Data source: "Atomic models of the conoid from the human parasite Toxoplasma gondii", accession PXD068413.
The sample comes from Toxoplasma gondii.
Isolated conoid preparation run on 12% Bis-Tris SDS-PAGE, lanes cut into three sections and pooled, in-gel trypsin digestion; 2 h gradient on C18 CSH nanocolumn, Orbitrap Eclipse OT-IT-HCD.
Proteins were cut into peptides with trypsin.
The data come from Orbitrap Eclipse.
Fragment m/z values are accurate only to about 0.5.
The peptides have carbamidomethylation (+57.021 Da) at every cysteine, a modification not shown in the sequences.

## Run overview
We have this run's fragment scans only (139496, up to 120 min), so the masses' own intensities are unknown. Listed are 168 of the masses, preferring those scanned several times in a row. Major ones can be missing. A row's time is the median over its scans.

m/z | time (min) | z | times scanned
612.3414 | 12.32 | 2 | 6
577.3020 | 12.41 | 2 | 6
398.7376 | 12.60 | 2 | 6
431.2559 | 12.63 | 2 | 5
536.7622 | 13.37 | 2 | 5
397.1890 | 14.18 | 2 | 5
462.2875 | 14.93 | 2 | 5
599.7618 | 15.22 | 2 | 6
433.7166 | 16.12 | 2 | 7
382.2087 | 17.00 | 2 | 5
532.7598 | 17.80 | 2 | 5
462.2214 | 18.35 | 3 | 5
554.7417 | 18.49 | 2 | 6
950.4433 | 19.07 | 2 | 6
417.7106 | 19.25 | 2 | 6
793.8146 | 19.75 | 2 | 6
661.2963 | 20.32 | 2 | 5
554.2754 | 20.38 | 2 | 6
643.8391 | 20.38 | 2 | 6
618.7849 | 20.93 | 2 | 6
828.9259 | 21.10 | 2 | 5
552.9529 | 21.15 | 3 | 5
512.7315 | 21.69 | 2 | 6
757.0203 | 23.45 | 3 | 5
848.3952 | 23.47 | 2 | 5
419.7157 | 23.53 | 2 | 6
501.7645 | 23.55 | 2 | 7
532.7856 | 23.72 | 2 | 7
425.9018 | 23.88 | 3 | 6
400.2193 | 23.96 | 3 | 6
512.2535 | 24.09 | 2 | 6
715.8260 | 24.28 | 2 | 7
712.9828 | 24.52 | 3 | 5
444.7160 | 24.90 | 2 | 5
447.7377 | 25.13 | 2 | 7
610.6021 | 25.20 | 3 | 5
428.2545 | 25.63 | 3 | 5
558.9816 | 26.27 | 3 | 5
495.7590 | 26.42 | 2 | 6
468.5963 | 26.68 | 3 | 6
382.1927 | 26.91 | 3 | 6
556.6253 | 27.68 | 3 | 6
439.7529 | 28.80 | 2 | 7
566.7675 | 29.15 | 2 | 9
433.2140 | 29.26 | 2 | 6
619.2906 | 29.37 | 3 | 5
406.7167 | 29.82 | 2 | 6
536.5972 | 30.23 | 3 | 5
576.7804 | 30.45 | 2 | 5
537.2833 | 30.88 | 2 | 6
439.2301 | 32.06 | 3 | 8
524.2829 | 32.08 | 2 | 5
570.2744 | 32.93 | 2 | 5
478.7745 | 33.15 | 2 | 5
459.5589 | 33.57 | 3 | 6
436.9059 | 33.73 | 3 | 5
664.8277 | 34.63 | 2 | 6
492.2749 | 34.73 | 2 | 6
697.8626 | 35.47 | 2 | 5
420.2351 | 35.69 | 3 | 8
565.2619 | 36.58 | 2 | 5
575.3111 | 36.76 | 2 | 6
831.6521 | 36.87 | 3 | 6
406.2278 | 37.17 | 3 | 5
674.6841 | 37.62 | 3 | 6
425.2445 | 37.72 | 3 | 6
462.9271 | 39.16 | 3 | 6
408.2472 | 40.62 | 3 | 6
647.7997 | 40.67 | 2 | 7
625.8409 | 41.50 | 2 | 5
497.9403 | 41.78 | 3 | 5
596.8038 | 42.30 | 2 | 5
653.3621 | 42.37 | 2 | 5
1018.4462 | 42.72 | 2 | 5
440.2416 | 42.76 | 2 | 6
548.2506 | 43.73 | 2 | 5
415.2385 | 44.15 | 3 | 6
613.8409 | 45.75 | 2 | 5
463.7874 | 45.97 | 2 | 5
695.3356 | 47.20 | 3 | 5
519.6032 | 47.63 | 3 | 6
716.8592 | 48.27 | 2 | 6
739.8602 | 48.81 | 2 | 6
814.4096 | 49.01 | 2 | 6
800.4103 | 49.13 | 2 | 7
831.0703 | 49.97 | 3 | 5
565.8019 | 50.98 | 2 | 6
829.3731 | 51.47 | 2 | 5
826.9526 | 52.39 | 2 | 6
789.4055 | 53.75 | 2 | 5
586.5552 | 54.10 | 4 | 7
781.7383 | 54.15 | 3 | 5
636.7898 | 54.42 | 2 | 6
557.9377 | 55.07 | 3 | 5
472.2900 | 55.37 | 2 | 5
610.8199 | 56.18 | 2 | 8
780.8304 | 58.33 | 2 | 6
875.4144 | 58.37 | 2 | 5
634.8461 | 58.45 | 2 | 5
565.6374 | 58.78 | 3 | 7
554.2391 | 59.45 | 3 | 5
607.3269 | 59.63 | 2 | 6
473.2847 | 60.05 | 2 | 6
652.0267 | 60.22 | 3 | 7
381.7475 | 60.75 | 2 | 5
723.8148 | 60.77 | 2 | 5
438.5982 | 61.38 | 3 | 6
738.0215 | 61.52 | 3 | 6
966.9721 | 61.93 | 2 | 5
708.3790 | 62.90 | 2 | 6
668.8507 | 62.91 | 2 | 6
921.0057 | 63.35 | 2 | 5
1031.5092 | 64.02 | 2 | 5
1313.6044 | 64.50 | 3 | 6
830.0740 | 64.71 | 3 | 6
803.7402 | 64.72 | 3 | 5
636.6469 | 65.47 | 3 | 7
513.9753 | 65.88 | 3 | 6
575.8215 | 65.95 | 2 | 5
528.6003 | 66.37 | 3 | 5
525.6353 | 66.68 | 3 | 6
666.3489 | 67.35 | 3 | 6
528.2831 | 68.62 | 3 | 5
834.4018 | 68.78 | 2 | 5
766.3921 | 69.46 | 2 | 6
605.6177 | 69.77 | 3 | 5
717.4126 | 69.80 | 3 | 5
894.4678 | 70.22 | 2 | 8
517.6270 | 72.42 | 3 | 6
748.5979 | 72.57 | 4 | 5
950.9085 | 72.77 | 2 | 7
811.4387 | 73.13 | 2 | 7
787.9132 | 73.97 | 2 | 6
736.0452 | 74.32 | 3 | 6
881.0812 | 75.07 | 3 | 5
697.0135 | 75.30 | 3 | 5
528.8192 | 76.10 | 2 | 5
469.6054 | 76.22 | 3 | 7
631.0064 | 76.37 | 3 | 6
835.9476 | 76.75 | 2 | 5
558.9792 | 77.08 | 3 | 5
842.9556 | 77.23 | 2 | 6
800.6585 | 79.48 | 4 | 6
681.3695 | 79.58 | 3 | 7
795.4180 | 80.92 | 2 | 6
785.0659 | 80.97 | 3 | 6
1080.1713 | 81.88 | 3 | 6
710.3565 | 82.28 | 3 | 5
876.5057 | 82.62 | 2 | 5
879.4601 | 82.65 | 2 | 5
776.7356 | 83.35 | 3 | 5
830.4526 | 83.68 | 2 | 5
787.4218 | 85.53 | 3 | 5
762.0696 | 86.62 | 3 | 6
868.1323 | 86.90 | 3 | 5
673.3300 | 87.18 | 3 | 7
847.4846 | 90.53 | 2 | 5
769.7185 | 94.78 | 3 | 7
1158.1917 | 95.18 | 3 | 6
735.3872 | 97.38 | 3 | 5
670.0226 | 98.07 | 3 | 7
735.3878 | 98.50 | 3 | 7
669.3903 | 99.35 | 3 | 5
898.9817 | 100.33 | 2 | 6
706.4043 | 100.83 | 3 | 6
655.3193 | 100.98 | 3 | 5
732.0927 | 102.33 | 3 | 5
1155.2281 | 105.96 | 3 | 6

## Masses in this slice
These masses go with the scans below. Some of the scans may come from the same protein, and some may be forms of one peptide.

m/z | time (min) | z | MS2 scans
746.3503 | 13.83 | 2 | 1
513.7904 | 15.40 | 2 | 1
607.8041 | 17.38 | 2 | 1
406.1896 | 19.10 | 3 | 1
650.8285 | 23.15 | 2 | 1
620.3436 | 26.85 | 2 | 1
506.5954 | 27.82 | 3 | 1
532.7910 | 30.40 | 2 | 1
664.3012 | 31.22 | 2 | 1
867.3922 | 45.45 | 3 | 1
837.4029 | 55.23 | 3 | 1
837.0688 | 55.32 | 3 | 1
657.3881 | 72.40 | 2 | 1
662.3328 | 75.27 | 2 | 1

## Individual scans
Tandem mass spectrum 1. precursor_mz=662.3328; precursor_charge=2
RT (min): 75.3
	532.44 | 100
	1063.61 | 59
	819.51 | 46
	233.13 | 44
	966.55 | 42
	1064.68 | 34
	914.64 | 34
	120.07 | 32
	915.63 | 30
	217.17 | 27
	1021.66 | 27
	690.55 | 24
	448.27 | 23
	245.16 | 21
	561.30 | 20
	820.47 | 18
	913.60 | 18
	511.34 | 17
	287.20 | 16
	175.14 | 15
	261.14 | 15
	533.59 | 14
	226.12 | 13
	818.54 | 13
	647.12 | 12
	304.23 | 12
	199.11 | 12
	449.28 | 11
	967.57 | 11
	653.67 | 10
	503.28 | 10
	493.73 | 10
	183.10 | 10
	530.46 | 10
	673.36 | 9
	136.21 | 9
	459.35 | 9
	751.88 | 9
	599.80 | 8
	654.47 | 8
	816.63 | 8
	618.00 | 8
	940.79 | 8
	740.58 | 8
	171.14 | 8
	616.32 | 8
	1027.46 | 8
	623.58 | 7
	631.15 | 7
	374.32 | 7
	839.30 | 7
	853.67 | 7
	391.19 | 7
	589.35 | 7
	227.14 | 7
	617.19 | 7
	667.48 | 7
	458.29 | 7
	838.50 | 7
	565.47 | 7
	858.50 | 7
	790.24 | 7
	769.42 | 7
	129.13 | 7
Annotated peaks: y1 +R = 175.14 | y2 +E = 304.23 | y3 +S = 391.19 | y4 +G = 448.27 | y5 +L = 561.30 | y6 +E = 690.55 | y7 +E = 819.51 | y8 +F = 966.55 | y9 +P = 1063.61 | y9^2+ = 532.44 | b2 +FL = 261.14 | y2-17 = 287.20 | y3-17 = 374.32 | y6-17 = 673.36 | b5-18 = 616.32 | b7-18 = 858.50 | a2 = 233.13 | precursor-18^2+ = 653.67 | y7 iso1 = 820.47 | y8 iso1 = 967.57 | y9 iso1 = 1064.68
Proposed peptide: FLPFEELGSER [confident, 99%]
Source protein: Uncharacterized protein (TGME49_263540, S8F898)

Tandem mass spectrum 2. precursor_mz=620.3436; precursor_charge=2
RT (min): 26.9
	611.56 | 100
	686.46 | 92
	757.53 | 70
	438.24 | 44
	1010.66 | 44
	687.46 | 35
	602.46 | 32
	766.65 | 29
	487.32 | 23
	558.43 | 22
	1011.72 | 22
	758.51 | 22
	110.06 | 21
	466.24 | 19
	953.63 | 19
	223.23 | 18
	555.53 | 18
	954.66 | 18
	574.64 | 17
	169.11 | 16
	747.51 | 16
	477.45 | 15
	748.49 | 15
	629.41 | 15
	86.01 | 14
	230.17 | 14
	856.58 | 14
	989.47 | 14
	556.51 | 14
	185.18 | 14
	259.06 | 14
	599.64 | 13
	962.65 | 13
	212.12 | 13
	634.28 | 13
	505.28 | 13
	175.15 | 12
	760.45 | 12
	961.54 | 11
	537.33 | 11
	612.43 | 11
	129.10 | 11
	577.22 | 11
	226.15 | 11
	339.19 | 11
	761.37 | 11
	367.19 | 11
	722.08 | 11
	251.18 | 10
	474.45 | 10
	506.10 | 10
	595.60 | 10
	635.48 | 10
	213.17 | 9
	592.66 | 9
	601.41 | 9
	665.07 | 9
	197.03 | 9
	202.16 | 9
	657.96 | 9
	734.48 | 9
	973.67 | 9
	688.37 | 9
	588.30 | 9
Annotated peaks: y1 +R = 175.15 | y5 = 487.32 | y6 +A = 558.43 | y7 +A = 629.41 | y8 +G = 686.46 | y9 +A = 757.53 | y10 +V = 856.58 | y11 +P = 953.63 | y11^2+ = 477.45 | y12 +G = 1010.66 | b2 +QT = 230.17 | b2-18 = 212.12 | b4-17 = 367.19 | b5-17 = 466.24 | b6-17 = 537.33 | a2 = 202.16 | precursor-18^2+ = 611.56 | y8 iso1 = 687.46 | y9 iso1 = 758.51 | y12 iso1 = 1011.72
Proposed peptide: QTGPVAGAAAVAAR [confident, 99%]
Source protein: Uncharacterized protein (TGME49_263540, S8F898)

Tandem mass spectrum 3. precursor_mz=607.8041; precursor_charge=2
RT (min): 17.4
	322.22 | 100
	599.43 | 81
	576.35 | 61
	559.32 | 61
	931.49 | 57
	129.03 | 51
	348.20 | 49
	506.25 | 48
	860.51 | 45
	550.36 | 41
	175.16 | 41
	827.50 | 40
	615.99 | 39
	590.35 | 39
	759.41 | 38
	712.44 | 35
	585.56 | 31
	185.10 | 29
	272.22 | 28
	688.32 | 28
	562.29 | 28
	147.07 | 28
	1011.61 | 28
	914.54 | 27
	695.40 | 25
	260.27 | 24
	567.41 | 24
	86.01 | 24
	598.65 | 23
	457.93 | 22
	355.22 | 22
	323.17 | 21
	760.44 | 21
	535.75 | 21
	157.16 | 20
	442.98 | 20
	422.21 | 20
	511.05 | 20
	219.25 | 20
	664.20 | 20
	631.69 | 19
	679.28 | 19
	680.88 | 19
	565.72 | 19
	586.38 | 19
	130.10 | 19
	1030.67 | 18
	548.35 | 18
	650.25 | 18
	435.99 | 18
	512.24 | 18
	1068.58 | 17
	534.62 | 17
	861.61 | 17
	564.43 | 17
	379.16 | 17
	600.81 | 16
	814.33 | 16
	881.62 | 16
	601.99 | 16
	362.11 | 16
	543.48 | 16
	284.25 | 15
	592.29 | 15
Annotated peaks: y1 +R = 175.16 | y2 +P = 272.22 | y5 +TGE = 559.32 | y6 +E = 688.32 | y7 +A = 759.41 | y8 +T = 860.51 | y9 +A = 931.49 | y10 +V = 1030.67 | y11^2+ +P = 564.43 | b2 +SP = 185.10 | b3 +V = 284.25 | b4 +A = 355.22 | b9 = 814.33 | a2 or y1-18 = 157.16 | y7 iso1 = 760.44 | y8 iso1 = 861.61
Proposed peptide: SPVATAETGEPR [confident, 99%]
Source protein: Uncharacterized protein (TGME49_263540, S8F898)

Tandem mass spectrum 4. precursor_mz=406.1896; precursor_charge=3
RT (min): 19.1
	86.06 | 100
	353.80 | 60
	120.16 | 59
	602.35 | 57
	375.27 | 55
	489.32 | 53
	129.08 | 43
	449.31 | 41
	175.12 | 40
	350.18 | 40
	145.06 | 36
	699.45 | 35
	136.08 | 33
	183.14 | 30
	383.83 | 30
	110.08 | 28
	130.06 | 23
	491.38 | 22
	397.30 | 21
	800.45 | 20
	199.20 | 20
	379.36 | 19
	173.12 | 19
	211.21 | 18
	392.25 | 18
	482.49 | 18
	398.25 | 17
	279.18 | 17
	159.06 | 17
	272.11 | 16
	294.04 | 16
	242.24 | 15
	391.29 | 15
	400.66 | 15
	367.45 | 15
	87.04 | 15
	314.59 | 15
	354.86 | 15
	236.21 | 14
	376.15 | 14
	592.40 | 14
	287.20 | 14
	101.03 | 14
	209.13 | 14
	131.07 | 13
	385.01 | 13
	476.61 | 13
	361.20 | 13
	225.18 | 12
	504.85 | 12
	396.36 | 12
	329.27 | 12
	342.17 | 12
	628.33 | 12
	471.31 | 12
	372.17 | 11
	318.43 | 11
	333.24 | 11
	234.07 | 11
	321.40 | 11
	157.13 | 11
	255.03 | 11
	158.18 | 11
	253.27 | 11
Annotated peaks: y1 +R = 175.12 | y3 +CG = 392.25 | y4 +V = 491.38 | y5 +H = 628.33 | y6^2+ +D = 372.17 | y7 +G = 800.45 | y8^2+ +P = 449.31 | b2 +TA = 173.12 | y1-18 = 157.13 | a2 = 145.06 | Imm-H = 110.08 | Imm-F = 120.16
Proposed peptide: TAFPGDHVCGR [confident, 99%]
Source protein: Uncharacterized protein (TGME49_263540, S8F898)

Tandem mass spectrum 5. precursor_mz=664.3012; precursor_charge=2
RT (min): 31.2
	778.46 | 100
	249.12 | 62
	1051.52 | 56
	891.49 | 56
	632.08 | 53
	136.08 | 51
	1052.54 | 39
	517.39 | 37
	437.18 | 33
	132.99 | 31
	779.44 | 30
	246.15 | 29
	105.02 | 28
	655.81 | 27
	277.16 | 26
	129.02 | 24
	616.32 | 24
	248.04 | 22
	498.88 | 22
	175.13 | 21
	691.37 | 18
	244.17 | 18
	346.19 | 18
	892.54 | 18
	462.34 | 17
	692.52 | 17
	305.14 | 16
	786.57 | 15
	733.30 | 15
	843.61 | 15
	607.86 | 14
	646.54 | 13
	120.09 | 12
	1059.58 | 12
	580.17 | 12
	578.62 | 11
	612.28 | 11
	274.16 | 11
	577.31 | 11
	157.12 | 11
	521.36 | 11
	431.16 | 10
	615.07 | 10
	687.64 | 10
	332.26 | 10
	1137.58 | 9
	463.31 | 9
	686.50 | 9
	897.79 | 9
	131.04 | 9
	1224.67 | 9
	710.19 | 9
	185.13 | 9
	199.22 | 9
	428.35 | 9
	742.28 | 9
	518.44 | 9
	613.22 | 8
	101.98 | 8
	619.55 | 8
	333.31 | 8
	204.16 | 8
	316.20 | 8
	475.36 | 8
Annotated peaks: y1 +R = 175.13 | y4 +EAS = 462.34 | y5 +D = 577.31 | y6 +N = 691.37 | y6^2+ = 346.19 | y7 +S = 778.46 | y8 +I = 891.49 | y9 +C = 1051.52 | b2 +YL = 277.16 | b3 +C = 437.18 | y1-18 = 157.12 | y2-18 = 244.17 | y3-17 = 316.20 | y9-18^2+ = 517.39 | b6-18 = 733.30 | a2 = 249.12 | y7 iso1 = 779.44 | y8 iso1 = 892.54 | y9 iso1 = 1052.54
Proposed peptide: YLCISNDEASR [confident, 99%]
Source protein: Uncharacterized protein (TGME49_263540, S8F898)

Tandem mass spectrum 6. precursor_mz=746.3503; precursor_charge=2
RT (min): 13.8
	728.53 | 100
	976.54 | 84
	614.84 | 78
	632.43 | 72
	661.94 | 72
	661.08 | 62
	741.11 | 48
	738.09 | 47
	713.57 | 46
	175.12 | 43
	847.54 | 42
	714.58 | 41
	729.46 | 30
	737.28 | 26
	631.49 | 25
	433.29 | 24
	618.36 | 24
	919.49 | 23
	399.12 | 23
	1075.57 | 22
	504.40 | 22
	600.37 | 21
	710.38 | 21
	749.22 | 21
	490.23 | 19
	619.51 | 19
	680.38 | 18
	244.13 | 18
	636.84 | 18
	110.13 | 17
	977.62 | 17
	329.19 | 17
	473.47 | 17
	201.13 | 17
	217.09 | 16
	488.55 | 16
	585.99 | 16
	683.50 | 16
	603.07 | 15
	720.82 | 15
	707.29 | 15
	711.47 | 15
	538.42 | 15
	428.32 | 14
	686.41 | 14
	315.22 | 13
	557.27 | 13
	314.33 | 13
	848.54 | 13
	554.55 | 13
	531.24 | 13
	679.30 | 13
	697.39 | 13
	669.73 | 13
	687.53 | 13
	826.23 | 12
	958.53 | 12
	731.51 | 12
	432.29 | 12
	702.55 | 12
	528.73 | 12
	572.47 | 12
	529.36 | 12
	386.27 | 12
Annotated peaks: y1 +R = 175.12 | y4 +SKN = 504.40 | y7 +VED = 847.54 | y8 +E = 976.54 | y9 +V = 1075.57 | y9^2+ = 538.42 | y10^2+ +E = 603.07 | b2 +EA = 201.13 | y8-18 = 958.53 | precursor-18^2+ = 737.28 | y7 iso1 = 848.54 | y8 iso1 = 977.62
Proposed peptide: EASEVEVEDSKNR [confident, 99%]
Source protein: Uncharacterized protein (TGME49_263540, S8F898)

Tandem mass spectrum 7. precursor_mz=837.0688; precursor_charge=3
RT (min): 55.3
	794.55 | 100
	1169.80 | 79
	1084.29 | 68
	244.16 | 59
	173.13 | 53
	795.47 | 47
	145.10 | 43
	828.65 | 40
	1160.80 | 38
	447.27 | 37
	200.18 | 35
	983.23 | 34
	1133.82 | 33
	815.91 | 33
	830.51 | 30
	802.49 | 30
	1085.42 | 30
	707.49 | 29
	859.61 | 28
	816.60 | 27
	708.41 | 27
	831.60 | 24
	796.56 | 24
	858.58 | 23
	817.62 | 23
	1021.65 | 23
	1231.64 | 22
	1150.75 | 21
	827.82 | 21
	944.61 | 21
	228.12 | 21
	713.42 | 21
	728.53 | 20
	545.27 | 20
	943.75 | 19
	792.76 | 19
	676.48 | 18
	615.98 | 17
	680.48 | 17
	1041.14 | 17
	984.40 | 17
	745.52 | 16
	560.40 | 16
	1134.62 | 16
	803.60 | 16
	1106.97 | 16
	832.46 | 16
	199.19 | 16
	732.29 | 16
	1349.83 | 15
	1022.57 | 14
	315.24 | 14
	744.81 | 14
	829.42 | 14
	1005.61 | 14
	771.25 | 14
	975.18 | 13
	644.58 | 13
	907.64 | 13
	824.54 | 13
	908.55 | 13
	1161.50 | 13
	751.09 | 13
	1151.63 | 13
Annotated peaks: y4 = 447.27 | y5 +L = 560.40 | y6 +F = 707.49 | y7 +S = 794.55 | y8 +L = 907.64 | y9 +N = 1021.65 | y10 +E = 1150.75 | y12 +AQ = 1349.83 | y17^2+ = 983.23 | y19^2+ +SD = 1084.29 | y20^2+ +V = 1133.82 | b2 +TA = 173.13 | b3 +A = 244.16 | b6 +VSD = 545.27 | b8 +TR = 802.49 | b12 = 1231.64 | b13^2+ +Q = 680.48 | b14^2+ +E = 744.81 | b16^2+ +NL = 858.58 | a2 = 145.10 | a4 = 315.24 | y7 iso1 = 795.47 | b8 iso1 = 803.60 | y9 iso1 = 1022.57 | y10 iso1 = 1151.63
Proposed peptide: TAAVSDTRQDDAQENLSFLGNTR [confident, 99%]
Source protein: Uncharacterized protein (TGME49_263540, S8F898)

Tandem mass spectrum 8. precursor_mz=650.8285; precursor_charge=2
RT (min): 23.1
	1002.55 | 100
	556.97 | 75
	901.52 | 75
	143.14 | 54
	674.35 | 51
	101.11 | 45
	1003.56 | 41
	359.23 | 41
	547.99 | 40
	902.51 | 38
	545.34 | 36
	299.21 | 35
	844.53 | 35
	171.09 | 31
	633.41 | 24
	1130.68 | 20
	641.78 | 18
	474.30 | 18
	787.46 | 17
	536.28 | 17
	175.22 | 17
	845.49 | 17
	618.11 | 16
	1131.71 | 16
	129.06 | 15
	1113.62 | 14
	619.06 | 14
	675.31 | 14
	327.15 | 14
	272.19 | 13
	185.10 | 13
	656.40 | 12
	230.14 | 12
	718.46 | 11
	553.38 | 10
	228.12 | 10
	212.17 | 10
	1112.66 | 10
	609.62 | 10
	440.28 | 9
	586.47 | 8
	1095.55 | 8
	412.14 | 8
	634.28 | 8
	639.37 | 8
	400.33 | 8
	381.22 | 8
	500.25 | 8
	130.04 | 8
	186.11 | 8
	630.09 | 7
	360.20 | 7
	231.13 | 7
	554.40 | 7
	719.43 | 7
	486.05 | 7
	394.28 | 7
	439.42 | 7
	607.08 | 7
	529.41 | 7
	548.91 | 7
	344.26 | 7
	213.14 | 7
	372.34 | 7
Annotated peaks: y1 +R = 175.22 | y2 +P = 272.19 | y3 +S = 359.23 | y4 +D = 474.30 | y5 +A = 545.34 | y6 +E = 674.35 | y7 +L = 787.46 | y7^2+ = 394.28 | y8 +G = 844.53 | y9 +G = 901.52 | y10 +T = 1002.55 | y11 +Q = 1130.68 | b2 +AV = 171.09 | b3 +Q = 299.21 | b4 +T = 400.33 | y6-18 = 656.40 | y11-18 = 1112.66 | y11-17 = 1113.62 | b5-18 = 439.42 | b5-17 = 440.28 | a2 = 143.14 | a4 = 372.34 | precursor-18^2+ = 641.78 | y3 iso1 = 360.20 | y6 iso1 = 675.31 | y8 iso1 = 845.49 | y9 iso1 = 902.51 | y10 iso1 = 1003.56 | y11 iso1 = 1131.71
Proposed peptide: AVQTGGLEADSPR [confident, 99%]
Source protein: Uncharacterized protein (TGME49_263540, S8F898)

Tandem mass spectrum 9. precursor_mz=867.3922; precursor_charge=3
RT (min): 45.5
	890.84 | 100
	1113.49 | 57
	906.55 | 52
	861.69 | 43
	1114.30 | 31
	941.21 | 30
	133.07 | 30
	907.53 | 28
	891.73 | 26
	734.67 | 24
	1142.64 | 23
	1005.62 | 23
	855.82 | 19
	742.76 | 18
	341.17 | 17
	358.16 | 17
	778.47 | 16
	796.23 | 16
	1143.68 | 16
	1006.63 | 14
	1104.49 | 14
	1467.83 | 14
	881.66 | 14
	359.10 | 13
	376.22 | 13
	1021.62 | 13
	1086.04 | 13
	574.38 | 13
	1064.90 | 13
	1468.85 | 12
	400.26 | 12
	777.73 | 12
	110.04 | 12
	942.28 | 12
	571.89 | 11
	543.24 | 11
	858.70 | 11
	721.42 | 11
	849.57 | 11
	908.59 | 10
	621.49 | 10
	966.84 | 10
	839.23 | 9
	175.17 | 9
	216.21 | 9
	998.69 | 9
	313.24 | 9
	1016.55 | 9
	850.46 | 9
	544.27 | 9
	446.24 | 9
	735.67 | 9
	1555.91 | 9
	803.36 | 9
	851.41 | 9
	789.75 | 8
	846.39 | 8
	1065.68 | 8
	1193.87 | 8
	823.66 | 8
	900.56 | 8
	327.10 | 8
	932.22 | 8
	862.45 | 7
Annotated peaks: y1 +R = 175.17 | y4 +PGA = 400.26 | y6 +SS = 574.38 | y7 +F = 721.42 | y8 +Q = 849.57 | y9 +G = 906.55 | y10 +V = 1005.62 | y11 +H = 1142.64 | y11^2+ = 571.89 | y12^2+ +V = 621.49 | y14 +PE = 1467.83 | y14^2+ = 734.67 | y17^2+ +PQS = 890.84 | y18^2+ +T = 941.21 | y20^2+ +SC = 1064.90 | y21^2+ +P = 1113.49 | y21^3+ = 742.76 | b2 +QS = 216.21 | b3 +C = 376.22 | y17-18^2+ = 881.66 | b3-18 = 358.16 | b5-17 = 543.24 | b7-18 = 803.36 | b8-18 = 900.56 | precursor-18^3+ = 861.69 | Imm-H = 110.04 | y9 iso1 = 907.53 | y10 iso1 = 1006.63 | y11 iso1 = 1143.68 | y14 iso1 = 1468.85
Proposed peptide: QSCPSCTPQSPEVHVGQFSSPGAR [confident, 99%]
Source protein: Uncharacterized protein (TGME49_263540, S8F898)

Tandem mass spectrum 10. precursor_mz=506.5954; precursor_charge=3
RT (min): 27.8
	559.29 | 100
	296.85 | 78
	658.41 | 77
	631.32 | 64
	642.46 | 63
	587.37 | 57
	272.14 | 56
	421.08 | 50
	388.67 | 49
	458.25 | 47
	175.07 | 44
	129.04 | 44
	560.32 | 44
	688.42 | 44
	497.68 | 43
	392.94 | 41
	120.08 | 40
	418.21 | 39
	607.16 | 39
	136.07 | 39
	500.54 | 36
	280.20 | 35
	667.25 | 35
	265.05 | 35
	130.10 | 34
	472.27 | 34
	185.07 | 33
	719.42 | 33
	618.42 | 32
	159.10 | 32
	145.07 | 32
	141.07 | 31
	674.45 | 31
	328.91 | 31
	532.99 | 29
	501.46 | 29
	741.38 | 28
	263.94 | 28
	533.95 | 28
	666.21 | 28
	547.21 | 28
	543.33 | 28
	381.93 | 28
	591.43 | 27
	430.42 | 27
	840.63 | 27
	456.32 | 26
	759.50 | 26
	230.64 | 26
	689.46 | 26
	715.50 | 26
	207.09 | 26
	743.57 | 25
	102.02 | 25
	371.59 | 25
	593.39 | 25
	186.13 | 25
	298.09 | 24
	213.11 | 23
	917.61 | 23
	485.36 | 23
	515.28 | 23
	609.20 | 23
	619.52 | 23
Relative to scan 3, the neutral mass is about 303.17 Da heavier. The peaks in common include scan 3's y1, y2, y5 and y6. Shifted by that mass: that scan's b3 to 587.37 (b5 here), b4 to 658.41 (b6 here).
Annotated peaks: y1 +R = 175.07 | y2 +P = 272.14 | y4 +GE = 458.25 | y5 +T = 559.29 | y6 +E = 688.42 | b5 = 587.37 | b6 +A = 658.41 | b7-18 or y7-18 = 741.38 | b7 or y7 = 759.50 | Imm-F = 120.08 | y5 iso1 = 560.32
Proposed peptide: FRSPVATAETGEPR [confident, 99%]
Source protein: Uncharacterized protein (TGME49_263540, S8F898)

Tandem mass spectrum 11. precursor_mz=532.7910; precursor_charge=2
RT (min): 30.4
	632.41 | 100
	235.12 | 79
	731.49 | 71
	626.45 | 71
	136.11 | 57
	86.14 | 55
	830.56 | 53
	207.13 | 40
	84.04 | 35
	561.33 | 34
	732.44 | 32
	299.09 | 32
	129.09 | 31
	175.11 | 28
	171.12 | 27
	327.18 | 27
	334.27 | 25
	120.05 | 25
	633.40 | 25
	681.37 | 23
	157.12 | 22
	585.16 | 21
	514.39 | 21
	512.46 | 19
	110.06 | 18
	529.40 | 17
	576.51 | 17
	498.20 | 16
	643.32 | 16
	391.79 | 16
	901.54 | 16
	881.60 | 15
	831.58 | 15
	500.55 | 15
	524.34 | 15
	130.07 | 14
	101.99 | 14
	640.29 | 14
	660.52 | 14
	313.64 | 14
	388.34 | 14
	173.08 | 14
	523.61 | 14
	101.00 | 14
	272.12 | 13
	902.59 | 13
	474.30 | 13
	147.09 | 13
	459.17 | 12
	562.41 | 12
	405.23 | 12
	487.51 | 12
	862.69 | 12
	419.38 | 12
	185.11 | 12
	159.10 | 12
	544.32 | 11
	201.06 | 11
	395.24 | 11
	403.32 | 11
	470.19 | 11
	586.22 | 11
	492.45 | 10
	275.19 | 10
Annotated peaks: y1 +R = 175.11 | y3 +VE = 403.32 | y4 +A = 474.30 | y5 +S = 561.33 | y6 +A = 632.41 | y7 +V = 731.49 | y8 +V = 830.56 | y9 +A = 901.54 | b2 +YA = 235.12 | b3 +V = 334.27 | y5-17 = 544.32 | a2 = 207.13 | a4 = 405.23 | y5 iso1 = 562.41 | y6 iso1 = 633.40 | y7 iso1 = 732.44 | y8 iso1 = 831.58
Proposed peptide: YAVVASAVER [confident, 99%]
Source protein: Uncharacterized protein (TGME49_263540, S8F898)

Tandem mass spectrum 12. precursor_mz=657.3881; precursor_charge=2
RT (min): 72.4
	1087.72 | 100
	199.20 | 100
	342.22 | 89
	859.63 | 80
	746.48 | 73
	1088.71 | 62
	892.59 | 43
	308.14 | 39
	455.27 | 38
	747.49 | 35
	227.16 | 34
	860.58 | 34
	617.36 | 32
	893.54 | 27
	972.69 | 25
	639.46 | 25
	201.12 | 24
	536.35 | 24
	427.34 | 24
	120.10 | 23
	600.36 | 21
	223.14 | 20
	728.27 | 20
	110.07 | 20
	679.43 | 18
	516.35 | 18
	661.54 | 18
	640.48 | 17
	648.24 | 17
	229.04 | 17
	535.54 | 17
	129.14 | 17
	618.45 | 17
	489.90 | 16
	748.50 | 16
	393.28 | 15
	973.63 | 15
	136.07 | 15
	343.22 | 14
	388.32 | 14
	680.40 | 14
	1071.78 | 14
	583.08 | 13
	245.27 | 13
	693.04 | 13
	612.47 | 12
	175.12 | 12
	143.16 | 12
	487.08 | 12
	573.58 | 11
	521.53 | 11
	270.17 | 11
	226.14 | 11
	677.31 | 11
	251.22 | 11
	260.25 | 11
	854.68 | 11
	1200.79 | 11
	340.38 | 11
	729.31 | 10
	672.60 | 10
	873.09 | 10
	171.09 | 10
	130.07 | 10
Annotated peaks: y2 +LK = 260.25 | y3 +Q = 388.32 | y4 +Q = 516.35 | y5 +T = 617.36 | y6 +E = 746.48 | y7 +I = 859.63 | y8 +L = 972.69 | y8^2+ = 487.08 | y9 +D = 1087.72 | y10 +L = 1200.79 | b2 +LL = 227.16 | b3 +D = 342.22 | b4 +L = 455.27 | y1-18 = 129.14 | y5-17 = 600.36 | b6-18 = 679.43 | a2 = 199.20 | a4 = 427.34 | precursor-18^2+ = 648.24 | y5 iso1 = 618.45 | y6 iso1 = 747.49 | y7 iso1 = 860.58 | y8 iso1 = 973.63 | y9 iso1 = 1088.71
Proposed peptide: LLDLIETQQLK [confident, 99%]
Source protein: Uncharacterized protein (TGME49_263540, S8F898)

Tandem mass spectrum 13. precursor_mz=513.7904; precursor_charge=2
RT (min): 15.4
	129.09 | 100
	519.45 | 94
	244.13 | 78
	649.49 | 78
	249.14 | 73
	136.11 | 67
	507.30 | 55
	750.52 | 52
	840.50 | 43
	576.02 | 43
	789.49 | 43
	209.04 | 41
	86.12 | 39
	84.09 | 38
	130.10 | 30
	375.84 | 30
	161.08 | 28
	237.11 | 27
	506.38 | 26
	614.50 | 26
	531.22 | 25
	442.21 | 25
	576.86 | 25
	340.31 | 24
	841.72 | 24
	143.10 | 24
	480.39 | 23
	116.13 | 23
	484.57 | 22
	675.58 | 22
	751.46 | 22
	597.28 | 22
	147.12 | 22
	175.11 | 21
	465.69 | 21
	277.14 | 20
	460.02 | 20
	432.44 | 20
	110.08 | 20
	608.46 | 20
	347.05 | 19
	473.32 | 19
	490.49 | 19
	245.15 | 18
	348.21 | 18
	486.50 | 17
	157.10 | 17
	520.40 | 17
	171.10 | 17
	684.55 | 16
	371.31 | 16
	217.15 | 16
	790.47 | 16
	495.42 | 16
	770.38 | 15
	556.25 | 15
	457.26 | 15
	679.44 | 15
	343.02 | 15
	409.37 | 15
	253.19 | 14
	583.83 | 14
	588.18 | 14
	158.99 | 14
Annotated peaks: y1 +K = 147.12 | y2 +P = 244.13 | y5 +HQV = 608.46 | y6 +A = 679.44 | y6^2+ = 340.31 | y7 +A = 750.52 | y7^2+ = 375.84 | b2 +YL = 277.14 | b5 +AAH = 556.25 | b6 +Q = 684.55 | y1-18 = 129.09 | a2 = 249.14 | Imm-L/I = 86.12 | Imm-H = 110.08 | y7 iso1 = 751.46
Proposed peptide: YLAAHQVPK [confident, 99%]
Source protein: Uncharacterized protein (TGME49_263540, S8F898)

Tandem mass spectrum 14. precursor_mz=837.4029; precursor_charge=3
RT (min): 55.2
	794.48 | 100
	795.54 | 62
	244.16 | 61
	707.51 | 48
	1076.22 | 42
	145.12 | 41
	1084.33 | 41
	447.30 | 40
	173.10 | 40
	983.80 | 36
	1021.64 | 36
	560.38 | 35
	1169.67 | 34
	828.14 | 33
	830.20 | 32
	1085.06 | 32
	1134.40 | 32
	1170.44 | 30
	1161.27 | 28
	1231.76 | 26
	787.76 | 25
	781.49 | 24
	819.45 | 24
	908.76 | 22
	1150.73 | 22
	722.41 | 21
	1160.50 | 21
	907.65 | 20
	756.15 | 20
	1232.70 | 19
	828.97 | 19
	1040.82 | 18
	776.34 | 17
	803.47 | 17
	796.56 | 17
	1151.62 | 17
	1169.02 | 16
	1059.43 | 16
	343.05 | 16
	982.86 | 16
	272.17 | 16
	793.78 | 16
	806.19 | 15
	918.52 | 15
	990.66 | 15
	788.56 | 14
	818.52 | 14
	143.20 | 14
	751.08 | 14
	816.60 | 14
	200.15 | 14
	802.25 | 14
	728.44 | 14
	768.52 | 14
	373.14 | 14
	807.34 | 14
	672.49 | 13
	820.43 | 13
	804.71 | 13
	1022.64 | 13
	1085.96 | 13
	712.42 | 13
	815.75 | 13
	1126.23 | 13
Annotated peaks: y4 = 447.30 | y5 +L = 560.38 | y6 +F = 707.51 | y7 +S = 794.48 | y8 +L = 907.65 | y9 +N = 1021.64 | y10 +E = 1150.73 | y18^2+ = 1040.82 | y19^2+ +S = 1084.33 | y20^3+ +V = 756.15 | y21^2+ +A = 1169.02 | y22^3+ +A = 803.47 | b2 +TA = 173.10 | b3 +A = 244.16 | b11 = 1160.50 | b12 +A = 1231.76 | b15^2+ +QEN = 802.25 | y14-18^2+ = 781.49 | a2 = 145.12 | y7 iso1 = 795.54 | y9 iso1 = 1022.64 | y10 iso1 = 1151.62 | b12 iso1 = 1232.70
Proposed peptide: TAAVSDTRQDDAQENLSFLGNTR isolated at M+1 [confident, 98%]
Source protein: Uncharacterized protein (TGME49_263540, S8F898)

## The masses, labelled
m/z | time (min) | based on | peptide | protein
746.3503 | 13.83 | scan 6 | EASEVEVEDSKNR | Uncharacterized protein (S8F898)
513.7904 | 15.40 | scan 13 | YLAAHQVPK | Uncharacterized protein (S8F898)
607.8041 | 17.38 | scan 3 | SPVATAETGEPR | Uncharacterized protein (S8F898)
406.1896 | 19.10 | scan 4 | TAFPGDHVCGR | Uncharacterized protein (S8F898)
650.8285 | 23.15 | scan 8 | AVQTGGLEADSPR | Uncharacterized protein (S8F898)
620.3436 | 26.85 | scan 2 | QTGPVAGAAAVAAR | Uncharacterized protein (S8F898)
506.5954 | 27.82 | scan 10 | FRSPVATAETGEPR | Uncharacterized protein (S8F898)
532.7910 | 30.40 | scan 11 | YAVVASAVER | Uncharacterized protein (S8F898)
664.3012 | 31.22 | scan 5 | YLCISNDEASR | Uncharacterized protein (S8F898)
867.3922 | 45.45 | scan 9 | QSCPSCTPQSPEVHVGQFSSPGAR | Uncharacterized protein (S8F898)
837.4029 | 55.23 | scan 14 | TAAVSDTRQDDAQENLSFLGNTR isolated at M+1 | Uncharacterized protein (S8F898)
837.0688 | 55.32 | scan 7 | TAAVSDTRQDDAQENLSFLGNTR | Uncharacterized protein (S8F898)
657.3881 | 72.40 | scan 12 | LLDLIETQQLK | Uncharacterized protein (S8F898)
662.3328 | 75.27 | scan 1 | FLPFEELGSER | Uncharacterized protein (S8F898)

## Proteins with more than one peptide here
- Scans 1, 2, 3, 4, 5, 6, 7, 8, 9, 10, 11, 12, 13 and 14: 13 peptides of Uncharacterized protein (TGME49_263540, S8F898). These scans cover residues 23-32, 179-189, 198-220, 246-258, 329-342, 511-521, 572-595, 804-814, 840-852, 918-928 and 949-971 of its 1086 residues.